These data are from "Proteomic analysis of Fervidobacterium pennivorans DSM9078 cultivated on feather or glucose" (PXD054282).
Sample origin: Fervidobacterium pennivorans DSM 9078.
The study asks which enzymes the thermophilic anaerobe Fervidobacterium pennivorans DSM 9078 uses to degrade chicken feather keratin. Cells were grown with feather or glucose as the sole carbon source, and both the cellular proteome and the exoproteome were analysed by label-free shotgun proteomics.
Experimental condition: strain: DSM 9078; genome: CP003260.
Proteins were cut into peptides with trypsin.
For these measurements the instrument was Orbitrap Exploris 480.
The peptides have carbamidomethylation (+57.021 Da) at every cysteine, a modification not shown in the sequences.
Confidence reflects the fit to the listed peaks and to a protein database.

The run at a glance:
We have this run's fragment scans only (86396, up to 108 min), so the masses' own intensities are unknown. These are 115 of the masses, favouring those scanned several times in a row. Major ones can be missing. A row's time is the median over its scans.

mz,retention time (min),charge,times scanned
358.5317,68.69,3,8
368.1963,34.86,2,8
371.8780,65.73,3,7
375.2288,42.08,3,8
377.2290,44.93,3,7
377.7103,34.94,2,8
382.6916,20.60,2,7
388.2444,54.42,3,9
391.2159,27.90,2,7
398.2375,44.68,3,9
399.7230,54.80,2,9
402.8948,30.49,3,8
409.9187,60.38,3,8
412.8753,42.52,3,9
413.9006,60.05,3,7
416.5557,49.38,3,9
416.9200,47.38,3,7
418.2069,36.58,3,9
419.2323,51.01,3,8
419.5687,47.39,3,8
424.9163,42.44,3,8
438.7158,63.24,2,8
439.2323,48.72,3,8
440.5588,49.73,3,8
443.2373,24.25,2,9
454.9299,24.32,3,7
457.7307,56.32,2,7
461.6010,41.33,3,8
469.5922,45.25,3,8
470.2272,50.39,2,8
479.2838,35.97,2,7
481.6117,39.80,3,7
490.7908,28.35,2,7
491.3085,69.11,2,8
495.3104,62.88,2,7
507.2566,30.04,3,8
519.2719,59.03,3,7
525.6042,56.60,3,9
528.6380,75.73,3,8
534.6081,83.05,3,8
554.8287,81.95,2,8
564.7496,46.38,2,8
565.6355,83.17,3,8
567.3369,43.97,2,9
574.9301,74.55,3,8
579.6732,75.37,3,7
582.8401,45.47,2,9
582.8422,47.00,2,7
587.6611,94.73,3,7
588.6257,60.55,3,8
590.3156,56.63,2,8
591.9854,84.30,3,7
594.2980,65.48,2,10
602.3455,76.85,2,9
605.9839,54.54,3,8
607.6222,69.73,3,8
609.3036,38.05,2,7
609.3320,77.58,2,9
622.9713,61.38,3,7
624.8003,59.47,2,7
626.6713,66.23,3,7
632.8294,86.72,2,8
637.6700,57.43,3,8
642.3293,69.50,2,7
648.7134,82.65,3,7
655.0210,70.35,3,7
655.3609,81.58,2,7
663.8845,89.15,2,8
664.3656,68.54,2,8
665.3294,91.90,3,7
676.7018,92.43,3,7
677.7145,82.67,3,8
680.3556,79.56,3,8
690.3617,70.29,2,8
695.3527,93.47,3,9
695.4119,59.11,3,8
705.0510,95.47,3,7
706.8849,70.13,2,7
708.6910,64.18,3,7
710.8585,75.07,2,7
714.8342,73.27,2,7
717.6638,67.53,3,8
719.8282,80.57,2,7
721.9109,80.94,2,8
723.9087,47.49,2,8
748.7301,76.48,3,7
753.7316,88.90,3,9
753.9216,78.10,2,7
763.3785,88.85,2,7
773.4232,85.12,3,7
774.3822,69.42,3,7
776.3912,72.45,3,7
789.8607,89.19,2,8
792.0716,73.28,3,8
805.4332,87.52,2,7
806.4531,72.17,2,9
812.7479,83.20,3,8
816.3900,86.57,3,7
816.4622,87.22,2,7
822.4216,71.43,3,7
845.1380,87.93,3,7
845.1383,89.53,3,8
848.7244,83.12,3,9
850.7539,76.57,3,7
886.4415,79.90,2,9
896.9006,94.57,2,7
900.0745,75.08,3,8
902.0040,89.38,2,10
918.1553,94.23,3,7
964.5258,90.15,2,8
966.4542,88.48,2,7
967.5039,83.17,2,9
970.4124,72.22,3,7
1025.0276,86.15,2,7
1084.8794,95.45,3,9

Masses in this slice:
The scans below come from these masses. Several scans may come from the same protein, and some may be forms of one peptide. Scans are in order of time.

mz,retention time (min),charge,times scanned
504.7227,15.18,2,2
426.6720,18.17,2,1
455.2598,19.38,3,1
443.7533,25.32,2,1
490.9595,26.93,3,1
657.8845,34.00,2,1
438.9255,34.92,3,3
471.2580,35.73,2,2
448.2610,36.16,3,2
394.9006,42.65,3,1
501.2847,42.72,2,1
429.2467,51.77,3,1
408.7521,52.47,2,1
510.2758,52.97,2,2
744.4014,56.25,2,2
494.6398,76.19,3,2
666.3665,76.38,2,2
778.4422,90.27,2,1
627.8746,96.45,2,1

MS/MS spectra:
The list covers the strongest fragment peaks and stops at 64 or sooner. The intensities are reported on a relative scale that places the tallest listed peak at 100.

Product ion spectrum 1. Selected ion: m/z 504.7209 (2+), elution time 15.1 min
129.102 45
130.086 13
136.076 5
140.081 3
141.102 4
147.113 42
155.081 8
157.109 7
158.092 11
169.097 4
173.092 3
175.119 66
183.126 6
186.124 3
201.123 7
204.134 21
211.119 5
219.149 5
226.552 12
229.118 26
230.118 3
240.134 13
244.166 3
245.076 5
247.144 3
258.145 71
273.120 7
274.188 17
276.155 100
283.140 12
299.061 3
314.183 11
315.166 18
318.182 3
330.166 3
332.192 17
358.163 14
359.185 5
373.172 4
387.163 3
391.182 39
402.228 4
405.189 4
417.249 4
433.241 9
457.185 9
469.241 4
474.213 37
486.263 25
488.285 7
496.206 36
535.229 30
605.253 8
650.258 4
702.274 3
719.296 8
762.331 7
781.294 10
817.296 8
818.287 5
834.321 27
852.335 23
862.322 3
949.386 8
Assignments:
  175.119 y1
  535.229 y4
  650.258 y5
  781.294 y6
  852.335 y7
  359.185 b3
  474.213 b4
  605.253 b5
  719.296 b6
  834.321 b7
  157.109 y1-18
  158.092 y1-17
  273.120 y2-17
  387.163 y3-17
  211.119 b2-17
  457.185 b4-17
  702.274 b6-17
  817.296 b7-17
  496.206 precursor-17(2+)
Match: RAMDMNDR, 99%
Protein: Formate--tetrahydrofolate ligase (fhs, H9UD42)

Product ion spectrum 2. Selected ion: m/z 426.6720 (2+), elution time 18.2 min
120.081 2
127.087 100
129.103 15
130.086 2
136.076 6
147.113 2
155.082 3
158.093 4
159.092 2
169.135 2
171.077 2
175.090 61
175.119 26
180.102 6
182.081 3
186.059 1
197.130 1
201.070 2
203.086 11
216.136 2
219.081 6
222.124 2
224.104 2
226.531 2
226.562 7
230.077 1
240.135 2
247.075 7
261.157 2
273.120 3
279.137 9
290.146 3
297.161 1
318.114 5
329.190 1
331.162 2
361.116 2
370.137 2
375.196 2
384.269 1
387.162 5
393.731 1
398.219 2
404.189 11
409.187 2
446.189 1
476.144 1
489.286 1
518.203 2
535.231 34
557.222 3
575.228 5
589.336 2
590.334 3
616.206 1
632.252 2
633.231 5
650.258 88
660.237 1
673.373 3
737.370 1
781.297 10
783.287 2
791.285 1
Relative to scan 1, the neutral mass is about 156.10 Da lighter. Shared peaks include that scan's y1, y4, y5 and y6. Moved by the same mass: scan 1's b3 to 203.086 (b2 here), b4 to 318.114 (b3 here).
Assignments:
  175.119 y1
  290.146 y2
  404.189 y3
  535.231 y4
  650.258 y5
  781.297 y6
  203.086 b2
  318.114 b3
  158.093 y1-17
  273.120 y2-17
  387.162 y3-17
  518.203 y4-17
  632.252 y5-18
  633.231 y5-17
  175.090 a2
  219.081 internal-MD-28
  230.077 internal-ND
  247.075 internal-MD
  361.116 internal-DMN
  476.144 internal-DMND
Match: AMDMNDR, 99%
Protein: Formate--tetrahydrofolate ligase (fhs, H9UD42)

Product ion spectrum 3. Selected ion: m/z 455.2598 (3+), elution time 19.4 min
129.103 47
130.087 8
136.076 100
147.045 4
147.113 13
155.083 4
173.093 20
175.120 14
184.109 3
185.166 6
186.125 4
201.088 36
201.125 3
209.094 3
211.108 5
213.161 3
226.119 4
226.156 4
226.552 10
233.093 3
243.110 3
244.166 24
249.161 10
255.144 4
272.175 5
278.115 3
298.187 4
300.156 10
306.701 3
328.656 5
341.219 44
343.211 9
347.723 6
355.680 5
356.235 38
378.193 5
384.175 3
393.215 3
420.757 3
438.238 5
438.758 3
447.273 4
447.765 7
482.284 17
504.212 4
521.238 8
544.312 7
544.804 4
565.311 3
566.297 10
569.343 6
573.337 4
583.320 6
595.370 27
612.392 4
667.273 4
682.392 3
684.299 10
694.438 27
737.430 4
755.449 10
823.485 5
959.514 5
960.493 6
Assignments:
  147.113 y1
  959.514 y8
  544.312 y9(2+)
  129.103 y1-18
  130.087 y1-17
  249.161 a2
  136.076 Imm-Y
Match: YLKELEQQGKK, 50%
Protein: Formate--tetrahydrofolate ligase (fhs, H9UD42), if the peptide is right

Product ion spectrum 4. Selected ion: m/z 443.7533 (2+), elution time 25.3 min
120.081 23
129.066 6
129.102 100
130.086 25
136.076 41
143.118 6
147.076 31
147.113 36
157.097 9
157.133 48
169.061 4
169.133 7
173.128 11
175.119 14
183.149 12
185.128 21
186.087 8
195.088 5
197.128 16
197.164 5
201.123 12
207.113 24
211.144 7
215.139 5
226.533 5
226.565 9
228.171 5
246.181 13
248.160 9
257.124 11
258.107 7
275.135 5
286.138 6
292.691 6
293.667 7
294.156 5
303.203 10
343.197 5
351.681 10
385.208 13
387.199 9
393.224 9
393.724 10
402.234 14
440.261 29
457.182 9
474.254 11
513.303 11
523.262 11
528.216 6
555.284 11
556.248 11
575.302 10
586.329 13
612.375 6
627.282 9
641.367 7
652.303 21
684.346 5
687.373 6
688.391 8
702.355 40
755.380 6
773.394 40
Assignments:
  147.076 y2
  275.135 y3
  228.171 b2
  343.197 b3
  513.303 b5
  612.375 b6
  129.066 y2-18
  257.124 y3-18
  258.107 y3-17
  211.144 b2-17
Match: VKDLGVQGA, 70%
Protein: Formate--tetrahydrofolate ligase (fhs, H9UD42), if the peptide is right

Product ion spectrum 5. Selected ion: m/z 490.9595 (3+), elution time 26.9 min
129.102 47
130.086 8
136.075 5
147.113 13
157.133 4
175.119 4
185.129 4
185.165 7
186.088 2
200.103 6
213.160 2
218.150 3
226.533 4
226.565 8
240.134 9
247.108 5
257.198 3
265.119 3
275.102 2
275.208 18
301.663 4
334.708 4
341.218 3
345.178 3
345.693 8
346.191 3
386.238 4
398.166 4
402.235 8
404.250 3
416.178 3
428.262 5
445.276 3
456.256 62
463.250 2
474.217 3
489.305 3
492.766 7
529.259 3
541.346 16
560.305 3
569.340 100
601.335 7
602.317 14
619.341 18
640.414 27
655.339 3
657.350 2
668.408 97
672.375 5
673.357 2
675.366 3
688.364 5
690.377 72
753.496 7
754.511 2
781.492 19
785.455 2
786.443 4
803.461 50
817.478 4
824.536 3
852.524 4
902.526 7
Assignments:
  147.113 y1
  275.208 y2
  404.250 y3
  619.341 y5
  690.377 y6
  345.693 y6(2+)
  803.461 y7
  402.235 y7(2+)
  902.526 y8
  456.256 b4
  569.340 b5
  668.408 b6
  334.708 b6(2+)
  781.492 b7
  852.524 b8
  129.102 y1-18
  130.086 y1-17
  257.198 y2-18
  386.238 y3-18
  602.317 y5-17
  301.663 y5-17(2+)
  673.357 y6-17
  785.455 y7-18
  428.262 a4
  541.346 a5
  640.414 a6
  753.496 a7
  824.536 a8
  157.133 internal-IA-28
  185.129 internal-IA
  185.165 internal-IV-28
  200.103 internal-AQ
  213.160 internal-IV
  345.178 internal-SEK
  416.178 internal-AQSE
Match: RIGEIVIAQSEKK, 99%
Protein: Formate--tetrahydrofolate ligase (fhs, H9UD42)

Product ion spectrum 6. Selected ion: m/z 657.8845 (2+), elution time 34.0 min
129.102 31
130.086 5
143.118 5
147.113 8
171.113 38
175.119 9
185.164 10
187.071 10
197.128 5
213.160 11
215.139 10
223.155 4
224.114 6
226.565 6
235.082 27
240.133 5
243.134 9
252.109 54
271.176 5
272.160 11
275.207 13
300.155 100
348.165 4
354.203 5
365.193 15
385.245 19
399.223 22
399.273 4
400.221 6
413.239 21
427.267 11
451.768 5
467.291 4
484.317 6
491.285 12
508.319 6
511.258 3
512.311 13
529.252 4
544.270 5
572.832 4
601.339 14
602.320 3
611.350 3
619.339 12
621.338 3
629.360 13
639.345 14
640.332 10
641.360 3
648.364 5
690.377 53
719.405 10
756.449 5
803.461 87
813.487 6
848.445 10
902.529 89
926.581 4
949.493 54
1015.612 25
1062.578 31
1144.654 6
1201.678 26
Compared with scan 5, the neutral mass is about 156.10 Da lighter. The peaks in common include scan 5's y1, y2, y5, y6, y7 and y8. Moved by the same mass: that scan's b4 to 300.155 (b3 here), b5 to 413.239 (b4 here), b6 to 512.311 (b5 here).
Assignments:
  147.113 y1
  275.207 y2
  491.285 y4
  619.339 y5
  690.377 y6
  803.461 y7
  902.529 y8
  451.768 y8(2+)
  1015.612 y9
  1144.654 y10
  572.832 y10(2+)
  1201.678 y11
  601.339 y11(2+)
  171.113 b2
  300.155 b3
  413.239 b4
  512.311 b5
  129.102 y1-18
  130.086 y1-17
  602.320 y5-17
  143.118 a2
  272.160 a3
  385.245 a4
  185.164 internal-IV-28
  187.071 internal-GE
  213.160 internal-IV
  215.139 internal-EI-28
  243.134 internal-EI
  399.223 internal-GEIV
  400.221 internal-IAQS
Match: IGEIVIAQSEKK, 99%
Protein: Formate--tetrahydrofolate ligase (fhs, H9UD42)

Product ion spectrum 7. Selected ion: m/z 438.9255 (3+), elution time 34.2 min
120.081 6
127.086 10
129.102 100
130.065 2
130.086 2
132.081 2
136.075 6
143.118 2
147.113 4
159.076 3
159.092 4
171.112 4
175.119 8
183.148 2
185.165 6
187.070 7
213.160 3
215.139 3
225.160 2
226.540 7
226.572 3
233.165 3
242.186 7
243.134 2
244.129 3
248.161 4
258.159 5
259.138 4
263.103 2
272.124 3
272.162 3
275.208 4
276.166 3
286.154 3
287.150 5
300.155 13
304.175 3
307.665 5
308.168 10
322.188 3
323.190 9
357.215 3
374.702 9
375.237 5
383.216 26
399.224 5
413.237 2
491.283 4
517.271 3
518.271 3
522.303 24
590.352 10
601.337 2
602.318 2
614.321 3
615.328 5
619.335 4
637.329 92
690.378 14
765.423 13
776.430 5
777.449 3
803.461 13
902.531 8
The same neutral mass as scan 6, in a different charge state and at about the same time. Shared peaks include scan 6's y1, y2, y4, y5, y6, y7, y8 and y11(2+).
Assignments:
  147.113 y1
  275.208 y2
  491.283 y4
  619.335 y5
  690.378 y6
  803.461 y7
  902.531 y8
  601.337 y11(2+)
  171.112 b2
  300.155 b3
  413.237 b4
  129.102 y1-18
  130.086 y1-17
  602.318 y5-17
  143.118 a2
  272.162 a3
Match: IGEIVIAQSEKK, 90%
Protein: Formate--tetrahydrofolate ligase (fhs, H9UD42)

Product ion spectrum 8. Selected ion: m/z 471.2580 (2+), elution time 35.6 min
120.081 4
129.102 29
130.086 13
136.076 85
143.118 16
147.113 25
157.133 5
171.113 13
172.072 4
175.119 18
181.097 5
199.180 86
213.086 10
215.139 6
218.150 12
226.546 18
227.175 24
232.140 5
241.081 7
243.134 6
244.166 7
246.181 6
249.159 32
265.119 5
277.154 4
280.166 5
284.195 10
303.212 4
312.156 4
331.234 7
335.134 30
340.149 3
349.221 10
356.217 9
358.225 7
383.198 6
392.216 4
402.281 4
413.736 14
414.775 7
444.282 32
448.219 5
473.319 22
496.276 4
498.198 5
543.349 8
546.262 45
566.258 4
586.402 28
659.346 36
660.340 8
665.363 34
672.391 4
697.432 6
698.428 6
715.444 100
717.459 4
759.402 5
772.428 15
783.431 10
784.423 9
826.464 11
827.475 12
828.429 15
Assignments:
  147.113 y1
  218.150 y2
  331.234 y3
  665.363 y6
  828.429 y7
  277.154 b2
  448.219 b4
  129.102 y1-18
  130.086 y1-17
  249.159 a2
  335.134 internal-YGN
  498.198 internal-YGNY
  136.076 Imm-Y
Match: LYGNYIAK, 99%
Protein: Formate--tetrahydrofolate ligase (fhs, H9UD42)
Likely co-fragmented peptide: LIELAVKR/2 at m/z 471.31, with y1 175.119, b2 227.175, y2 303.212, b3 356.217, y3 402.281, y4 473.319, y5 586.402, y6 715.444

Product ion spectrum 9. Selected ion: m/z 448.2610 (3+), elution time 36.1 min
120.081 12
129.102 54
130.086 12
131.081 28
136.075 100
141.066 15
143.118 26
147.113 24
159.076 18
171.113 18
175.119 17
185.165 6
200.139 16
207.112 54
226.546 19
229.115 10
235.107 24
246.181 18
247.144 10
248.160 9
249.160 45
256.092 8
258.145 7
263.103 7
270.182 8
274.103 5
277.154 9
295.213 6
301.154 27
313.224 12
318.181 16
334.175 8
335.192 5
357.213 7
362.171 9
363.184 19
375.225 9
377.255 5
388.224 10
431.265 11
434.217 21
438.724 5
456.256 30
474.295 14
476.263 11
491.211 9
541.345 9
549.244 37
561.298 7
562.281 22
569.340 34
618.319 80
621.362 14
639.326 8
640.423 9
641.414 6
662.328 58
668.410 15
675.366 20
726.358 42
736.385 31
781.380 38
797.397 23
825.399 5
Against scan 5, this peptide measures about 128.10 Da lighter. Shared peaks include that scan's b4, b5, b6 and y1. Moved by the same mass: that scan's y6 to 562.281 (y5 here), y7 to 675.366 (y6 here).
Assignments:
  147.113 y1
  363.184 y3
  562.281 y5
  675.366 y6
  456.256 b4
  569.340 b5
  668.410 b6
  129.102 y1-18
  130.086 y1-17
  258.145 y2-18
  541.345 a5
Match: RIGEIVIAQSEK, 90%
Protein: Formate--tetrahydrofolate ligase (fhs, H9UD42)
Likely co-fragmented peptide: VASYIGMR/2 at m/z 448.74, with b2 171.113, y1 175.119, y4 476.263, y5 639.326, y6 726.358, y7 797.397

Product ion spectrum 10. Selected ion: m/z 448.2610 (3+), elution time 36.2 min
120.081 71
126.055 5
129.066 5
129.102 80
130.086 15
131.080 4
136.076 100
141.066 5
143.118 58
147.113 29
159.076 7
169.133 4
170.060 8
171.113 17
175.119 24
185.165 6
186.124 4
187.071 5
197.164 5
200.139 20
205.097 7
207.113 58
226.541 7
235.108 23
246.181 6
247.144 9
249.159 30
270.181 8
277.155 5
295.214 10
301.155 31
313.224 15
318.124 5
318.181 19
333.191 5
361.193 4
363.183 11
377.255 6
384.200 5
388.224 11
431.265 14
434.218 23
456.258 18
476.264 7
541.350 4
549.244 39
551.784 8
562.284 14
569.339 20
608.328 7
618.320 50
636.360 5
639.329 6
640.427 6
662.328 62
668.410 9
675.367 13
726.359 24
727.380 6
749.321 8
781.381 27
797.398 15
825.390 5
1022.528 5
Same precursor as scan 9 and at about the same time. Recurring here: scan 9's b4, b5, b6, y1, y3, y5 and y6.
Assignments:
  147.113 y1
  363.183 y3
  562.284 y5
  675.367 y6
  456.258 b4
  569.339 b5
  668.410 b6
  129.102 y1-18
  130.086 y1-17
Match: RIGEIVIAQSEK, 90%
Protein: Formate--tetrahydrofolate ligase (fhs, H9UD42)
Likely co-fragmented peptide: VASYIGMR/2 at m/z 448.74, with b2 171.113, y1 175.119, y4 476.264, y5 639.329, y6 726.359, y7 797.398

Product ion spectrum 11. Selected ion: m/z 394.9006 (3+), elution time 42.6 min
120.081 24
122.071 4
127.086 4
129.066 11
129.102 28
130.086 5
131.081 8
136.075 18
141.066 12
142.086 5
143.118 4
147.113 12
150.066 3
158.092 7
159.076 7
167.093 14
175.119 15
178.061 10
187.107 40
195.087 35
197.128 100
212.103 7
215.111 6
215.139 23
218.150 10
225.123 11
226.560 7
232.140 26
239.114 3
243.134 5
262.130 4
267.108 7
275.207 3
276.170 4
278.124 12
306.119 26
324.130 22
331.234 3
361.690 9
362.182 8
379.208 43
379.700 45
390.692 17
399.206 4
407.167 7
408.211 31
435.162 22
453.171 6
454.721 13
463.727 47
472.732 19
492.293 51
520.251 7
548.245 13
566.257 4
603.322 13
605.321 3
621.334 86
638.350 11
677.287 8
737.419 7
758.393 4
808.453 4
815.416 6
Compared with scan 8, this peptide measures about 241.18 Da heavier. Shared peaks include that scan's y1, y2 and y3.
Assignments:
  147.113 y1
  218.150 y2
  331.234 y3
  129.102 y1-18
  130.086 y1-17
  136.075 Imm-Y
Match: LKLYGNYIAK, 90%
Protein: Formate--tetrahydrofolate ligase (fhs, H9UD42)

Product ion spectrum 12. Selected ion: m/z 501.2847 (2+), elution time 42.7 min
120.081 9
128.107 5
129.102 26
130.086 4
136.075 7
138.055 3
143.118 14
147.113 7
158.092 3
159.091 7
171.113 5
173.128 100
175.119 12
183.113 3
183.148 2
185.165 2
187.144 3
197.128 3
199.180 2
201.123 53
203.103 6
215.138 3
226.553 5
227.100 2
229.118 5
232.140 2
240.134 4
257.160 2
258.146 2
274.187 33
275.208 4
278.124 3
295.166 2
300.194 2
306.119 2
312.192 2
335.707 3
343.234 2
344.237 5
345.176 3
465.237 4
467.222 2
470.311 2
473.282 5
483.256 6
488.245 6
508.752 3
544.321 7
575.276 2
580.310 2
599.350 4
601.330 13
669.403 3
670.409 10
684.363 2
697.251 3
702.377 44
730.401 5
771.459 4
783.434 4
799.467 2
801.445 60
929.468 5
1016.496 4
Assignments:
  203.103 y2
  488.245 y4
  601.330 y5
  702.377 y6
  801.445 y7
  201.123 b2
  300.194 b3
  799.467 b7
  684.363 y6-18
  783.434 y7-18
  183.113 b2-18
  173.128 a2
  187.144 internal-TL-28
  197.128 internal-TL-18
  215.138 internal-TL
  227.100 internal-EP
  470.311 internal-VTLR
Match: SIVTLREPS, 99%
Protein: Formate--tetrahydrofolate ligase (fhs, H9UD42)

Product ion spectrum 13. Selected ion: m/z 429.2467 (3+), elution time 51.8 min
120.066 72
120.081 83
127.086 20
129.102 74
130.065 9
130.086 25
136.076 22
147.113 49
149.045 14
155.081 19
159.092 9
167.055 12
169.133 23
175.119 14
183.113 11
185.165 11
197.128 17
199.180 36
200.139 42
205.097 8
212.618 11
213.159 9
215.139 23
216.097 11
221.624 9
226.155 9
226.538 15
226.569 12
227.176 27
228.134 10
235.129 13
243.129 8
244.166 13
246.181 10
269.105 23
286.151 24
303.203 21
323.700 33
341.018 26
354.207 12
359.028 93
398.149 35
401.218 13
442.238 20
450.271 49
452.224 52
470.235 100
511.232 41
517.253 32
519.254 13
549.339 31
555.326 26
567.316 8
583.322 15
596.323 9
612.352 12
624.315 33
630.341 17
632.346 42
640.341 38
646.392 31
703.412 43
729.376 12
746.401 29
Assignments:
  147.113 y1
  246.181 y2
  303.203 y3
  450.271 y4
  549.339 y5
  646.392 y6
  323.700 y6(2+)
  703.412 y7
  286.151 b2
  470.235 b4
  583.322 b5
  640.341 b6
  129.102 y1-18
  130.086 y1-17
  452.224 b4-18
  442.238 a4
  555.326 a5
  401.218 internal-GPVF
  120.081 Imm-F
Match: REPSLGPVFGVK, 99%
Protein: Formate--tetrahydrofolate ligase (fhs, H9UD42)

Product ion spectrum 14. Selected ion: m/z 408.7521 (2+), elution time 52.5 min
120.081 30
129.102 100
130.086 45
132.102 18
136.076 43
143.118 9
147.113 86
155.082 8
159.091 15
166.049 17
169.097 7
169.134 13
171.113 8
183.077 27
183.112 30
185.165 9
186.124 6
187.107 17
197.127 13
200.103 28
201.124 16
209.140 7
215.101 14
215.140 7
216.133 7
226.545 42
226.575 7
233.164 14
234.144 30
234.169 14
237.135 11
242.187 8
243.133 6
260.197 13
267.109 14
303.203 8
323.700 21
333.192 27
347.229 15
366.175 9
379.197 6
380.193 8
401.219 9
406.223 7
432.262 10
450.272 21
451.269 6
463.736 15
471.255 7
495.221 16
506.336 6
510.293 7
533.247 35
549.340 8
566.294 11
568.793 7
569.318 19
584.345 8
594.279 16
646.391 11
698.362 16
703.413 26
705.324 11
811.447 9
Compared with scan 13, the neutral mass is about 469.23 Da lighter. Recurring here: scan 13's y1, y3, y4, y5, y6, y6(2+) and y7. Shifted by that mass: that scan's b6 to 171.113 (b2 here).
Assignments:
  147.113 y1
  303.203 y3
  450.272 y4
  549.340 y5
  646.391 y6
  323.700 y6(2+)
  703.413 y7
  171.113 b2
  129.102 y1-18
  130.086 y1-17
  432.262 y4-18
  143.118 a2
  401.219 internal-GPVF
  120.081 Imm-F
Match: LGPVFGVK, 99%
Protein: Formate--tetrahydrofolate ligase (fhs, H9UD42)

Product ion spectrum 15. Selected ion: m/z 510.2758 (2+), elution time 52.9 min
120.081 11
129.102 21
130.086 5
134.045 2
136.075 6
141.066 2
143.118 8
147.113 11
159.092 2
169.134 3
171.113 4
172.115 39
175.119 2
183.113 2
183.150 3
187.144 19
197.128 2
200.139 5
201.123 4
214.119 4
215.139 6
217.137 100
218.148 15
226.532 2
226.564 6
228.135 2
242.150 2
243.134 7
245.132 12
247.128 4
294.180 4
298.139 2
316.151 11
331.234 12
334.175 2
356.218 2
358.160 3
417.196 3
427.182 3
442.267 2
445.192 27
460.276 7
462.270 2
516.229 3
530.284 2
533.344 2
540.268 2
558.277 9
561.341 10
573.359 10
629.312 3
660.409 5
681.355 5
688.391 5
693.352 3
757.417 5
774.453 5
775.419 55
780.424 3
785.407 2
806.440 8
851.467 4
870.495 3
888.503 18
Assignments:
  147.113 y1
  218.148 y2
  331.234 y3
  460.276 y4
  573.359 y5
  688.391 y6
  775.419 y7
  888.503 y8
  245.132 b2
  129.102 y1-18
  130.086 y1-17
  200.139 y2-18
  201.123 y2-17
  442.267 y4-18
  870.495 y8-18
  217.137 a2
  215.139 internal-IE-28
  243.134 internal-IE
  298.139 internal-LSD-18
  316.151 internal-LSD
  356.218 internal-IEI
  358.160 internal-DIE
  445.192 internal-SDIE
Match: MLSDIEIAK, 99%
Protein: Formate--tetrahydrofolate ligase (fhs, H9UD42)

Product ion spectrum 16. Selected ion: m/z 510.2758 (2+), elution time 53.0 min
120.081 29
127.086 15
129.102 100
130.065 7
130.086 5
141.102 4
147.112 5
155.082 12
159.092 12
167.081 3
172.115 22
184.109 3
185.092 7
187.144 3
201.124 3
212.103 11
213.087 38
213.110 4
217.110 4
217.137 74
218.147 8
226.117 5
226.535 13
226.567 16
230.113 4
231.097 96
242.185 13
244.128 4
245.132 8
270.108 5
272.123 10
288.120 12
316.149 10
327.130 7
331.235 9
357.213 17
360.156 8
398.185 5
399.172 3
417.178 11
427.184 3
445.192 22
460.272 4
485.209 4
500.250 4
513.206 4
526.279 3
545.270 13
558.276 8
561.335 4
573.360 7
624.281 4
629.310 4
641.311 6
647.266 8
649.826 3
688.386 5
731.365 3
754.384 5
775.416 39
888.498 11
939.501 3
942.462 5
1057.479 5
The same precursor as scan 15 and at about the same time. Shared peaks include that scan's y1, y2, y3, y4, y5, y6, y7 and y8.
Assignments:
  147.112 y1
  218.147 y2
  331.235 y3
  460.272 y4
  573.360 y5
  688.386 y6
  775.416 y7
  888.498 y8
  245.132 b2
  129.102 y1-18
  130.086 y1-17
  201.124 y2-17
  217.137 a2
  316.149 internal-LSD
  445.192 internal-SDIE
Match: MLSDIEIAK, 99%
Protein: Formate--tetrahydrofolate ligase (fhs, H9UD42)

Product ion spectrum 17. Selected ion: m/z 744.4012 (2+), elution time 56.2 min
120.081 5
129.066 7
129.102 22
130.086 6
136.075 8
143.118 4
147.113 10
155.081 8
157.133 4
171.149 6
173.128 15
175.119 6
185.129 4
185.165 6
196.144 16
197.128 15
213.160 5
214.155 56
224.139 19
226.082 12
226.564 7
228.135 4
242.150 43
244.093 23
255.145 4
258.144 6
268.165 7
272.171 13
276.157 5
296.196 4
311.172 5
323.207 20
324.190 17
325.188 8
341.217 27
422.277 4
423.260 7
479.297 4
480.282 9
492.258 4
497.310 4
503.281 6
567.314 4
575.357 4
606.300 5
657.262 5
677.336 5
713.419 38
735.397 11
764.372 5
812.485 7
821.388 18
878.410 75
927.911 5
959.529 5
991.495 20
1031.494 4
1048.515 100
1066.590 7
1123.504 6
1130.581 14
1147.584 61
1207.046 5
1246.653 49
Assignments:
  175.119 y1
  272.171 y2
  492.258 y4
  606.300 y5
  677.336 y6
  764.372 y7
  821.388 y8
  878.410 y9
  991.495 y10
  1048.515 y11
  1147.584 y12
  1246.653 y13
  242.150 b2
  341.217 b3
  497.310 b5
  255.145 y2-17
  1031.494 y11-17
  224.139 b2-18
  323.207 b3-18
  324.190 b3-17
  422.277 b4-18
  423.260 b4-17
  479.297 b5-18
  480.282 b5-17
  214.155 a2
  735.397 precursor-18(2+)
  185.165 internal-IV-28
  213.160 internal-IV
  228.135 internal-GLG
  136.075 Imm-Y
Match: QIVVGLGGSANGYPR, 99%
Protein: Formate--tetrahydrofolate ligase (fhs, H9UD42)

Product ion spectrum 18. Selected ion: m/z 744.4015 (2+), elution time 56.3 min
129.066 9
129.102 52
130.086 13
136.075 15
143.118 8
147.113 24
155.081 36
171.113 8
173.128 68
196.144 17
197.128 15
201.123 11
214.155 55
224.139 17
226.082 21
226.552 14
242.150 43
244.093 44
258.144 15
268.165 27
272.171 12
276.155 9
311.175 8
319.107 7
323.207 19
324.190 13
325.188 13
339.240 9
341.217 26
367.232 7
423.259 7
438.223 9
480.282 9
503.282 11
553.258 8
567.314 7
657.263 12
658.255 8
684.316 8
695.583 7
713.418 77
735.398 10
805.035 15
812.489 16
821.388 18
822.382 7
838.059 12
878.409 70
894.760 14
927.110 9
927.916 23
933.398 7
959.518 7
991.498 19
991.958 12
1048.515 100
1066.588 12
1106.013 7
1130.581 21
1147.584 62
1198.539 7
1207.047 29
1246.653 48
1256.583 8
The same precursor as scan 17 and at about the same time. The peaks in common include that scan's b3, y2, y8, y9, y10, y11, y12 and y13.
Assignments:
  272.171 y2
  821.388 y8
  878.409 y9
  991.498 y10
  1048.515 y11
  1147.584 y12
  1246.653 y13
  242.150 b2
  341.217 b3
  224.139 b2-18
  323.207 b3-18
  324.190 b3-17
  423.259 b4-17
  480.282 b5-17
  214.155 a2
  735.398 precursor-18(2+)
  143.118 internal-GL-28
  171.113 internal-GL
  136.075 Imm-Y
Match: QIVVGLGGSANGYPR, 99%
Protein: Formate--tetrahydrofolate ligase (fhs, H9UD42)

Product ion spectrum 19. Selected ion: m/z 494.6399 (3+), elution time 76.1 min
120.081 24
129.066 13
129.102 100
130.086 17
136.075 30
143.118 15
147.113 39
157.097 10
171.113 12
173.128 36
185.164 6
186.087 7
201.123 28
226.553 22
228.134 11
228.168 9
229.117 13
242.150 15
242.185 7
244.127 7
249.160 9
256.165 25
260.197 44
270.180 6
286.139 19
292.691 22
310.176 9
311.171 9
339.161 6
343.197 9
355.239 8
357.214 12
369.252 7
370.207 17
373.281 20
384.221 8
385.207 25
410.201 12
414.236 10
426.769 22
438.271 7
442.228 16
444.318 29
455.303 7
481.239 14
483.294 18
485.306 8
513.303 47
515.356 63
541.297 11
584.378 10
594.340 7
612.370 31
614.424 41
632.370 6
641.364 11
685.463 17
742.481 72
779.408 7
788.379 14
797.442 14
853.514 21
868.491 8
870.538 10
Assignments:
  147.113 y1
  260.197 y2
  373.281 y3
  444.318 y4
  515.356 y5
  614.424 y6
  685.463 y7
  742.481 y8
  870.538 y9
  485.306 y10(2+)
  228.168 b2
  343.197 b3
  513.303 b5
  612.370 b6
  868.491 b9
  129.102 y1-18
  130.086 y1-17
  242.185 y2-18
  853.514 y9-17
  438.271 b4-18
  584.378 a6
  129.066 internal-GA
  143.118 internal-LG-28
  157.097 internal-GV
  171.113 internal-LG
  186.087 internal-QG
  201.123 internal-DL-28
  228.134 internal-VQ
  229.117 internal-DL
  242.150 internal-AVA
  244.127 internal-KD
  256.165 internal-AAL
  270.180 internal-LGV
  286.139 internal-DLG
  357.214 internal-KDL
  369.252 internal-AALL
  385.207 internal-DLGV
  414.236 internal-KDLG
Match: VKDLGVQGAVAALLK, 99%
Protein: Formate--tetrahydrofolate ligase (fhs, H9UD42)

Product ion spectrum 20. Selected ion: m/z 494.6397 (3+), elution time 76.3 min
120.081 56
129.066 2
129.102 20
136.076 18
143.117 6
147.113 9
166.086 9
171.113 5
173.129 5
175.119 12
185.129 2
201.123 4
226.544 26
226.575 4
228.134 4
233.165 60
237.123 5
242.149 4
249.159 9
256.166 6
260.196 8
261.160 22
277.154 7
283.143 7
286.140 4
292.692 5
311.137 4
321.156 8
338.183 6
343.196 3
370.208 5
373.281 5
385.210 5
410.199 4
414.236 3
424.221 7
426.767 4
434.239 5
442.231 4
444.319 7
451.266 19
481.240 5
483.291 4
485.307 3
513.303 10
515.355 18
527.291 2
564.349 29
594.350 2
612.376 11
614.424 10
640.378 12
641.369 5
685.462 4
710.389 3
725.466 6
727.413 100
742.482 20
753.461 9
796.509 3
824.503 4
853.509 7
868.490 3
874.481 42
Same precursor as scan 19 and at about the same time. Shared peaks include scan 19's y2, y3, y4, y5, y6, y7, y8 and y10(2+).
Assignments:
  147.113 y1
  260.196 y2
  373.281 y3
  444.319 y4
  515.355 y5
  614.424 y6
  685.462 y7
  742.482 y8
  485.307 y10(2+)
  343.196 b3
  513.303 b5
  612.376 b6
  868.490 b9
  129.102 y1-18
  853.509 y9-17
Match: VKDLGVQGAVAALLK, 99%
Protein: Formate--tetrahydrofolate ligase (fhs, H9UD42)
Likely co-fragmented peptide: IFYILYR/2 at m/z 494.29, with y1 175.119, b2 261.160, y2 338.183, b3 424.221, y3 451.266, y4 564.349, y5 727.413, y6 874.481

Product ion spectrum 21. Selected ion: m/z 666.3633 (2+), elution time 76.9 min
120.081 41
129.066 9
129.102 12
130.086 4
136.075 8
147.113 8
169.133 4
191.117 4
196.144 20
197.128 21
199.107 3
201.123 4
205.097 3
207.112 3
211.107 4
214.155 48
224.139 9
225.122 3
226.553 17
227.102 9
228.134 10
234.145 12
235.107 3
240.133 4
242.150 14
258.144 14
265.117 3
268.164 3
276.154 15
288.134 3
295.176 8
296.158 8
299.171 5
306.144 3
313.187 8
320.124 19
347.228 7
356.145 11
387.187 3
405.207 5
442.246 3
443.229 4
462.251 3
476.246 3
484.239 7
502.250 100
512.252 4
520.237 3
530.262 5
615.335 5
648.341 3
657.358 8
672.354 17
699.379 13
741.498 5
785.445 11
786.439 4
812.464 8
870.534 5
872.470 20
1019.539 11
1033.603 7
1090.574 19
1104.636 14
Assignments:
  147.113 y1
  276.154 y2
  502.250 y4
  615.335 y5
  672.354 y6
  785.445 y7
  872.470 y8
  1019.539 y9
  1090.574 y10
  242.150 b2
  313.187 b3
  129.102 y1-18
  130.086 y1-17
  258.144 y2-18
  387.187 y3-18
  484.239 y4-18
  224.139 b2-18
  225.122 b2-17
  295.176 b3-18
  296.158 b3-17
  442.246 b4-18
  443.229 b4-17
  530.262 b5-17
  699.379 b7-18
  812.464 b8-18
  214.155 a2
  657.358 precursor-18(2+)
  199.107 internal-PE-28
  201.123 internal-SL
  207.112 internal-FS-28
  227.102 internal-PE
  235.107 internal-FS
  268.164 internal-GIP
  288.134 internal-AFS-18
  306.144 internal-AFS
  356.145 internal-PEE
  120.081 Imm-F
Match: QIAFSLGIPEEK, 99%
Protein: Formate--tetrahydrofolate ligase (fhs, H9UD42)
Likely co-fragmented peptide: VQAYEGIVIAIR/2 at m/z 666.39, with b2 228.134, b3 299.171, y7 741.498, y8 870.534, y9 1033.603, y10 1104.636

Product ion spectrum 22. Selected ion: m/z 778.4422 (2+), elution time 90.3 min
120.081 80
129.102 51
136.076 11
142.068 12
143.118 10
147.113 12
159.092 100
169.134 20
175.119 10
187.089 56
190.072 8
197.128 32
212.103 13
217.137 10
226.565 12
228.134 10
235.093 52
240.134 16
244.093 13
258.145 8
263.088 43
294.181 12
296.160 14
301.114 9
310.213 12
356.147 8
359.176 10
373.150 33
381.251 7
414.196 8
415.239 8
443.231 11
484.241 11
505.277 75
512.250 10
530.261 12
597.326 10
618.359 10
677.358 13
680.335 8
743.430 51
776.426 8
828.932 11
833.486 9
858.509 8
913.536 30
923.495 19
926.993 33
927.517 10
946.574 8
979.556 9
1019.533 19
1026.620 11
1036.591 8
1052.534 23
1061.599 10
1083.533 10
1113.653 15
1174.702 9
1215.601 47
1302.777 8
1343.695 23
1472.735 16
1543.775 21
Assignments:
  147.113 y1
  743.430 y6
  913.536 y8
  1026.620 y9
  1113.653 y10
  296.160 b3
  443.231 b4
  530.261 b5
  129.102 y1-18
  512.250 b5-18
  197.128 a2
  240.134 internal-SLG-18
  258.145 internal-SLG
  356.147 internal-PEE
  381.251 internal-LGIP
  484.241 internal-PEEK
  597.326 internal-PEEKL
  120.081 Imm-F
Match: [Gln->pyro-Glu]-QIAFSLGIPEEKLK, 90%
Protein: Formate--tetrahydrofolate ligase (fhs, H9UD42)
Likely co-fragmented peptide: MMINEGLLEKLDLSKIPNFK/3 at m/z 778.42, with b2 263.088, y2 294.181, y4 505.277, y5 618.359, y7 833.486, y8 946.574, y9 1061.599, y11 1302.777

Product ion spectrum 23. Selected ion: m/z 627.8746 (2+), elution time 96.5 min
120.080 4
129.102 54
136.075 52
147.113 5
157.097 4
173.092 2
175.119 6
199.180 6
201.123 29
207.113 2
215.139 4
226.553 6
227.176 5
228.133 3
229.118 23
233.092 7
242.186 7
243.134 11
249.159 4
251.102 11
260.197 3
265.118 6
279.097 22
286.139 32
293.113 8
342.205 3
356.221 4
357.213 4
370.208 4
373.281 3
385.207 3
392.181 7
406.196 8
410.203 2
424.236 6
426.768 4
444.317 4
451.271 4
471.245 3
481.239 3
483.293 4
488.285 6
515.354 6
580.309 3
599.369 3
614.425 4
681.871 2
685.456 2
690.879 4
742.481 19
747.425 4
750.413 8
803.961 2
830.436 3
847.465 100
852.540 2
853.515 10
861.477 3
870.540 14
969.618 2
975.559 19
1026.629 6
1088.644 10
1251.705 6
Compared with scan 20, this peptide measures about 227.16 Da lighter. Shared peaks include that scan's y1, y2, y3, y4, y5, y6, y7 and y8. Moved by the same mass: scan 20's b5 to 286.139 (b3 here), b6 to 385.207 (b4 here).
Assignments:
  147.113 y1
  260.197 y2
  373.281 y3
  444.317 y4
  515.354 y5
  614.425 y6
  685.456 y7
  742.481 y8
  870.540 y9
  1026.629 y11
  229.118 b2
  286.139 b3
  385.207 b4
  129.102 y1-18
  242.186 y2-18
  853.515 y9-17
  201.123 a2
  357.213 a4
  228.133 internal-GAV
Match: DLGVQGAVAALLK, 99%
Protein: Formate--tetrahydrofolate ligase (fhs, H9UD42)

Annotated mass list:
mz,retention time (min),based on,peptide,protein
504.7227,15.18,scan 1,RAMDMNDR,fhs
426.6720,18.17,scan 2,AMDMNDR,fhs
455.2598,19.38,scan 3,YLKELEQQGKK (uncertain),"fhs, if the peptide is right"
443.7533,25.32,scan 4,VKDLGVQGA (uncertain),"fhs, if the peptide is right"
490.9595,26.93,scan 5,RIGEIVIAQSEKK,fhs
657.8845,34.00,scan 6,IGEIVIAQSEKK,fhs
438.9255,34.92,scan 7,IGEIVIAQSEKK,fhs
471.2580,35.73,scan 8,LYGNYIAK,fhs
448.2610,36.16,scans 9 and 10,RIGEIVIAQSEK,fhs
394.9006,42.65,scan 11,LKLYGNYIAK,fhs
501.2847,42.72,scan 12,SIVTLREPS,fhs
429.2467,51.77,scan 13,REPSLGPVFGVK,fhs
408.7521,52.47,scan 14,LGPVFGVK,fhs
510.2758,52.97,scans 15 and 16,MLSDIEIAK,fhs
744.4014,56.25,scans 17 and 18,QIVVGLGGSANGYPR,fhs
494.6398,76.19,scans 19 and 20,VKDLGVQGAVAALLK,fhs
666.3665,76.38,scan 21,QIAFSLGIPEEK,fhs
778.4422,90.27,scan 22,[Gln->pyro-Glu]-QIAFSLGIPEEKLK,fhs
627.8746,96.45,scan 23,DLGVQGAVAALLK,fhs

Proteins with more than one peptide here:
- Scans 1, 2, 5, 6, 7, 8, 9, 10, 11, 12, 13, 14, 15, 16, 17, 18, 19, 20, 21, 22 and 23: 16 peptides of Formate--tetrahydrofolate ligase (fhs, H9UD42). These scans cover residues 1-9, 18-39, 91-107, 167-174, 178-192, 220-232 and 237-251 of its 555 residues. Scans 3 and 4 may belong here too.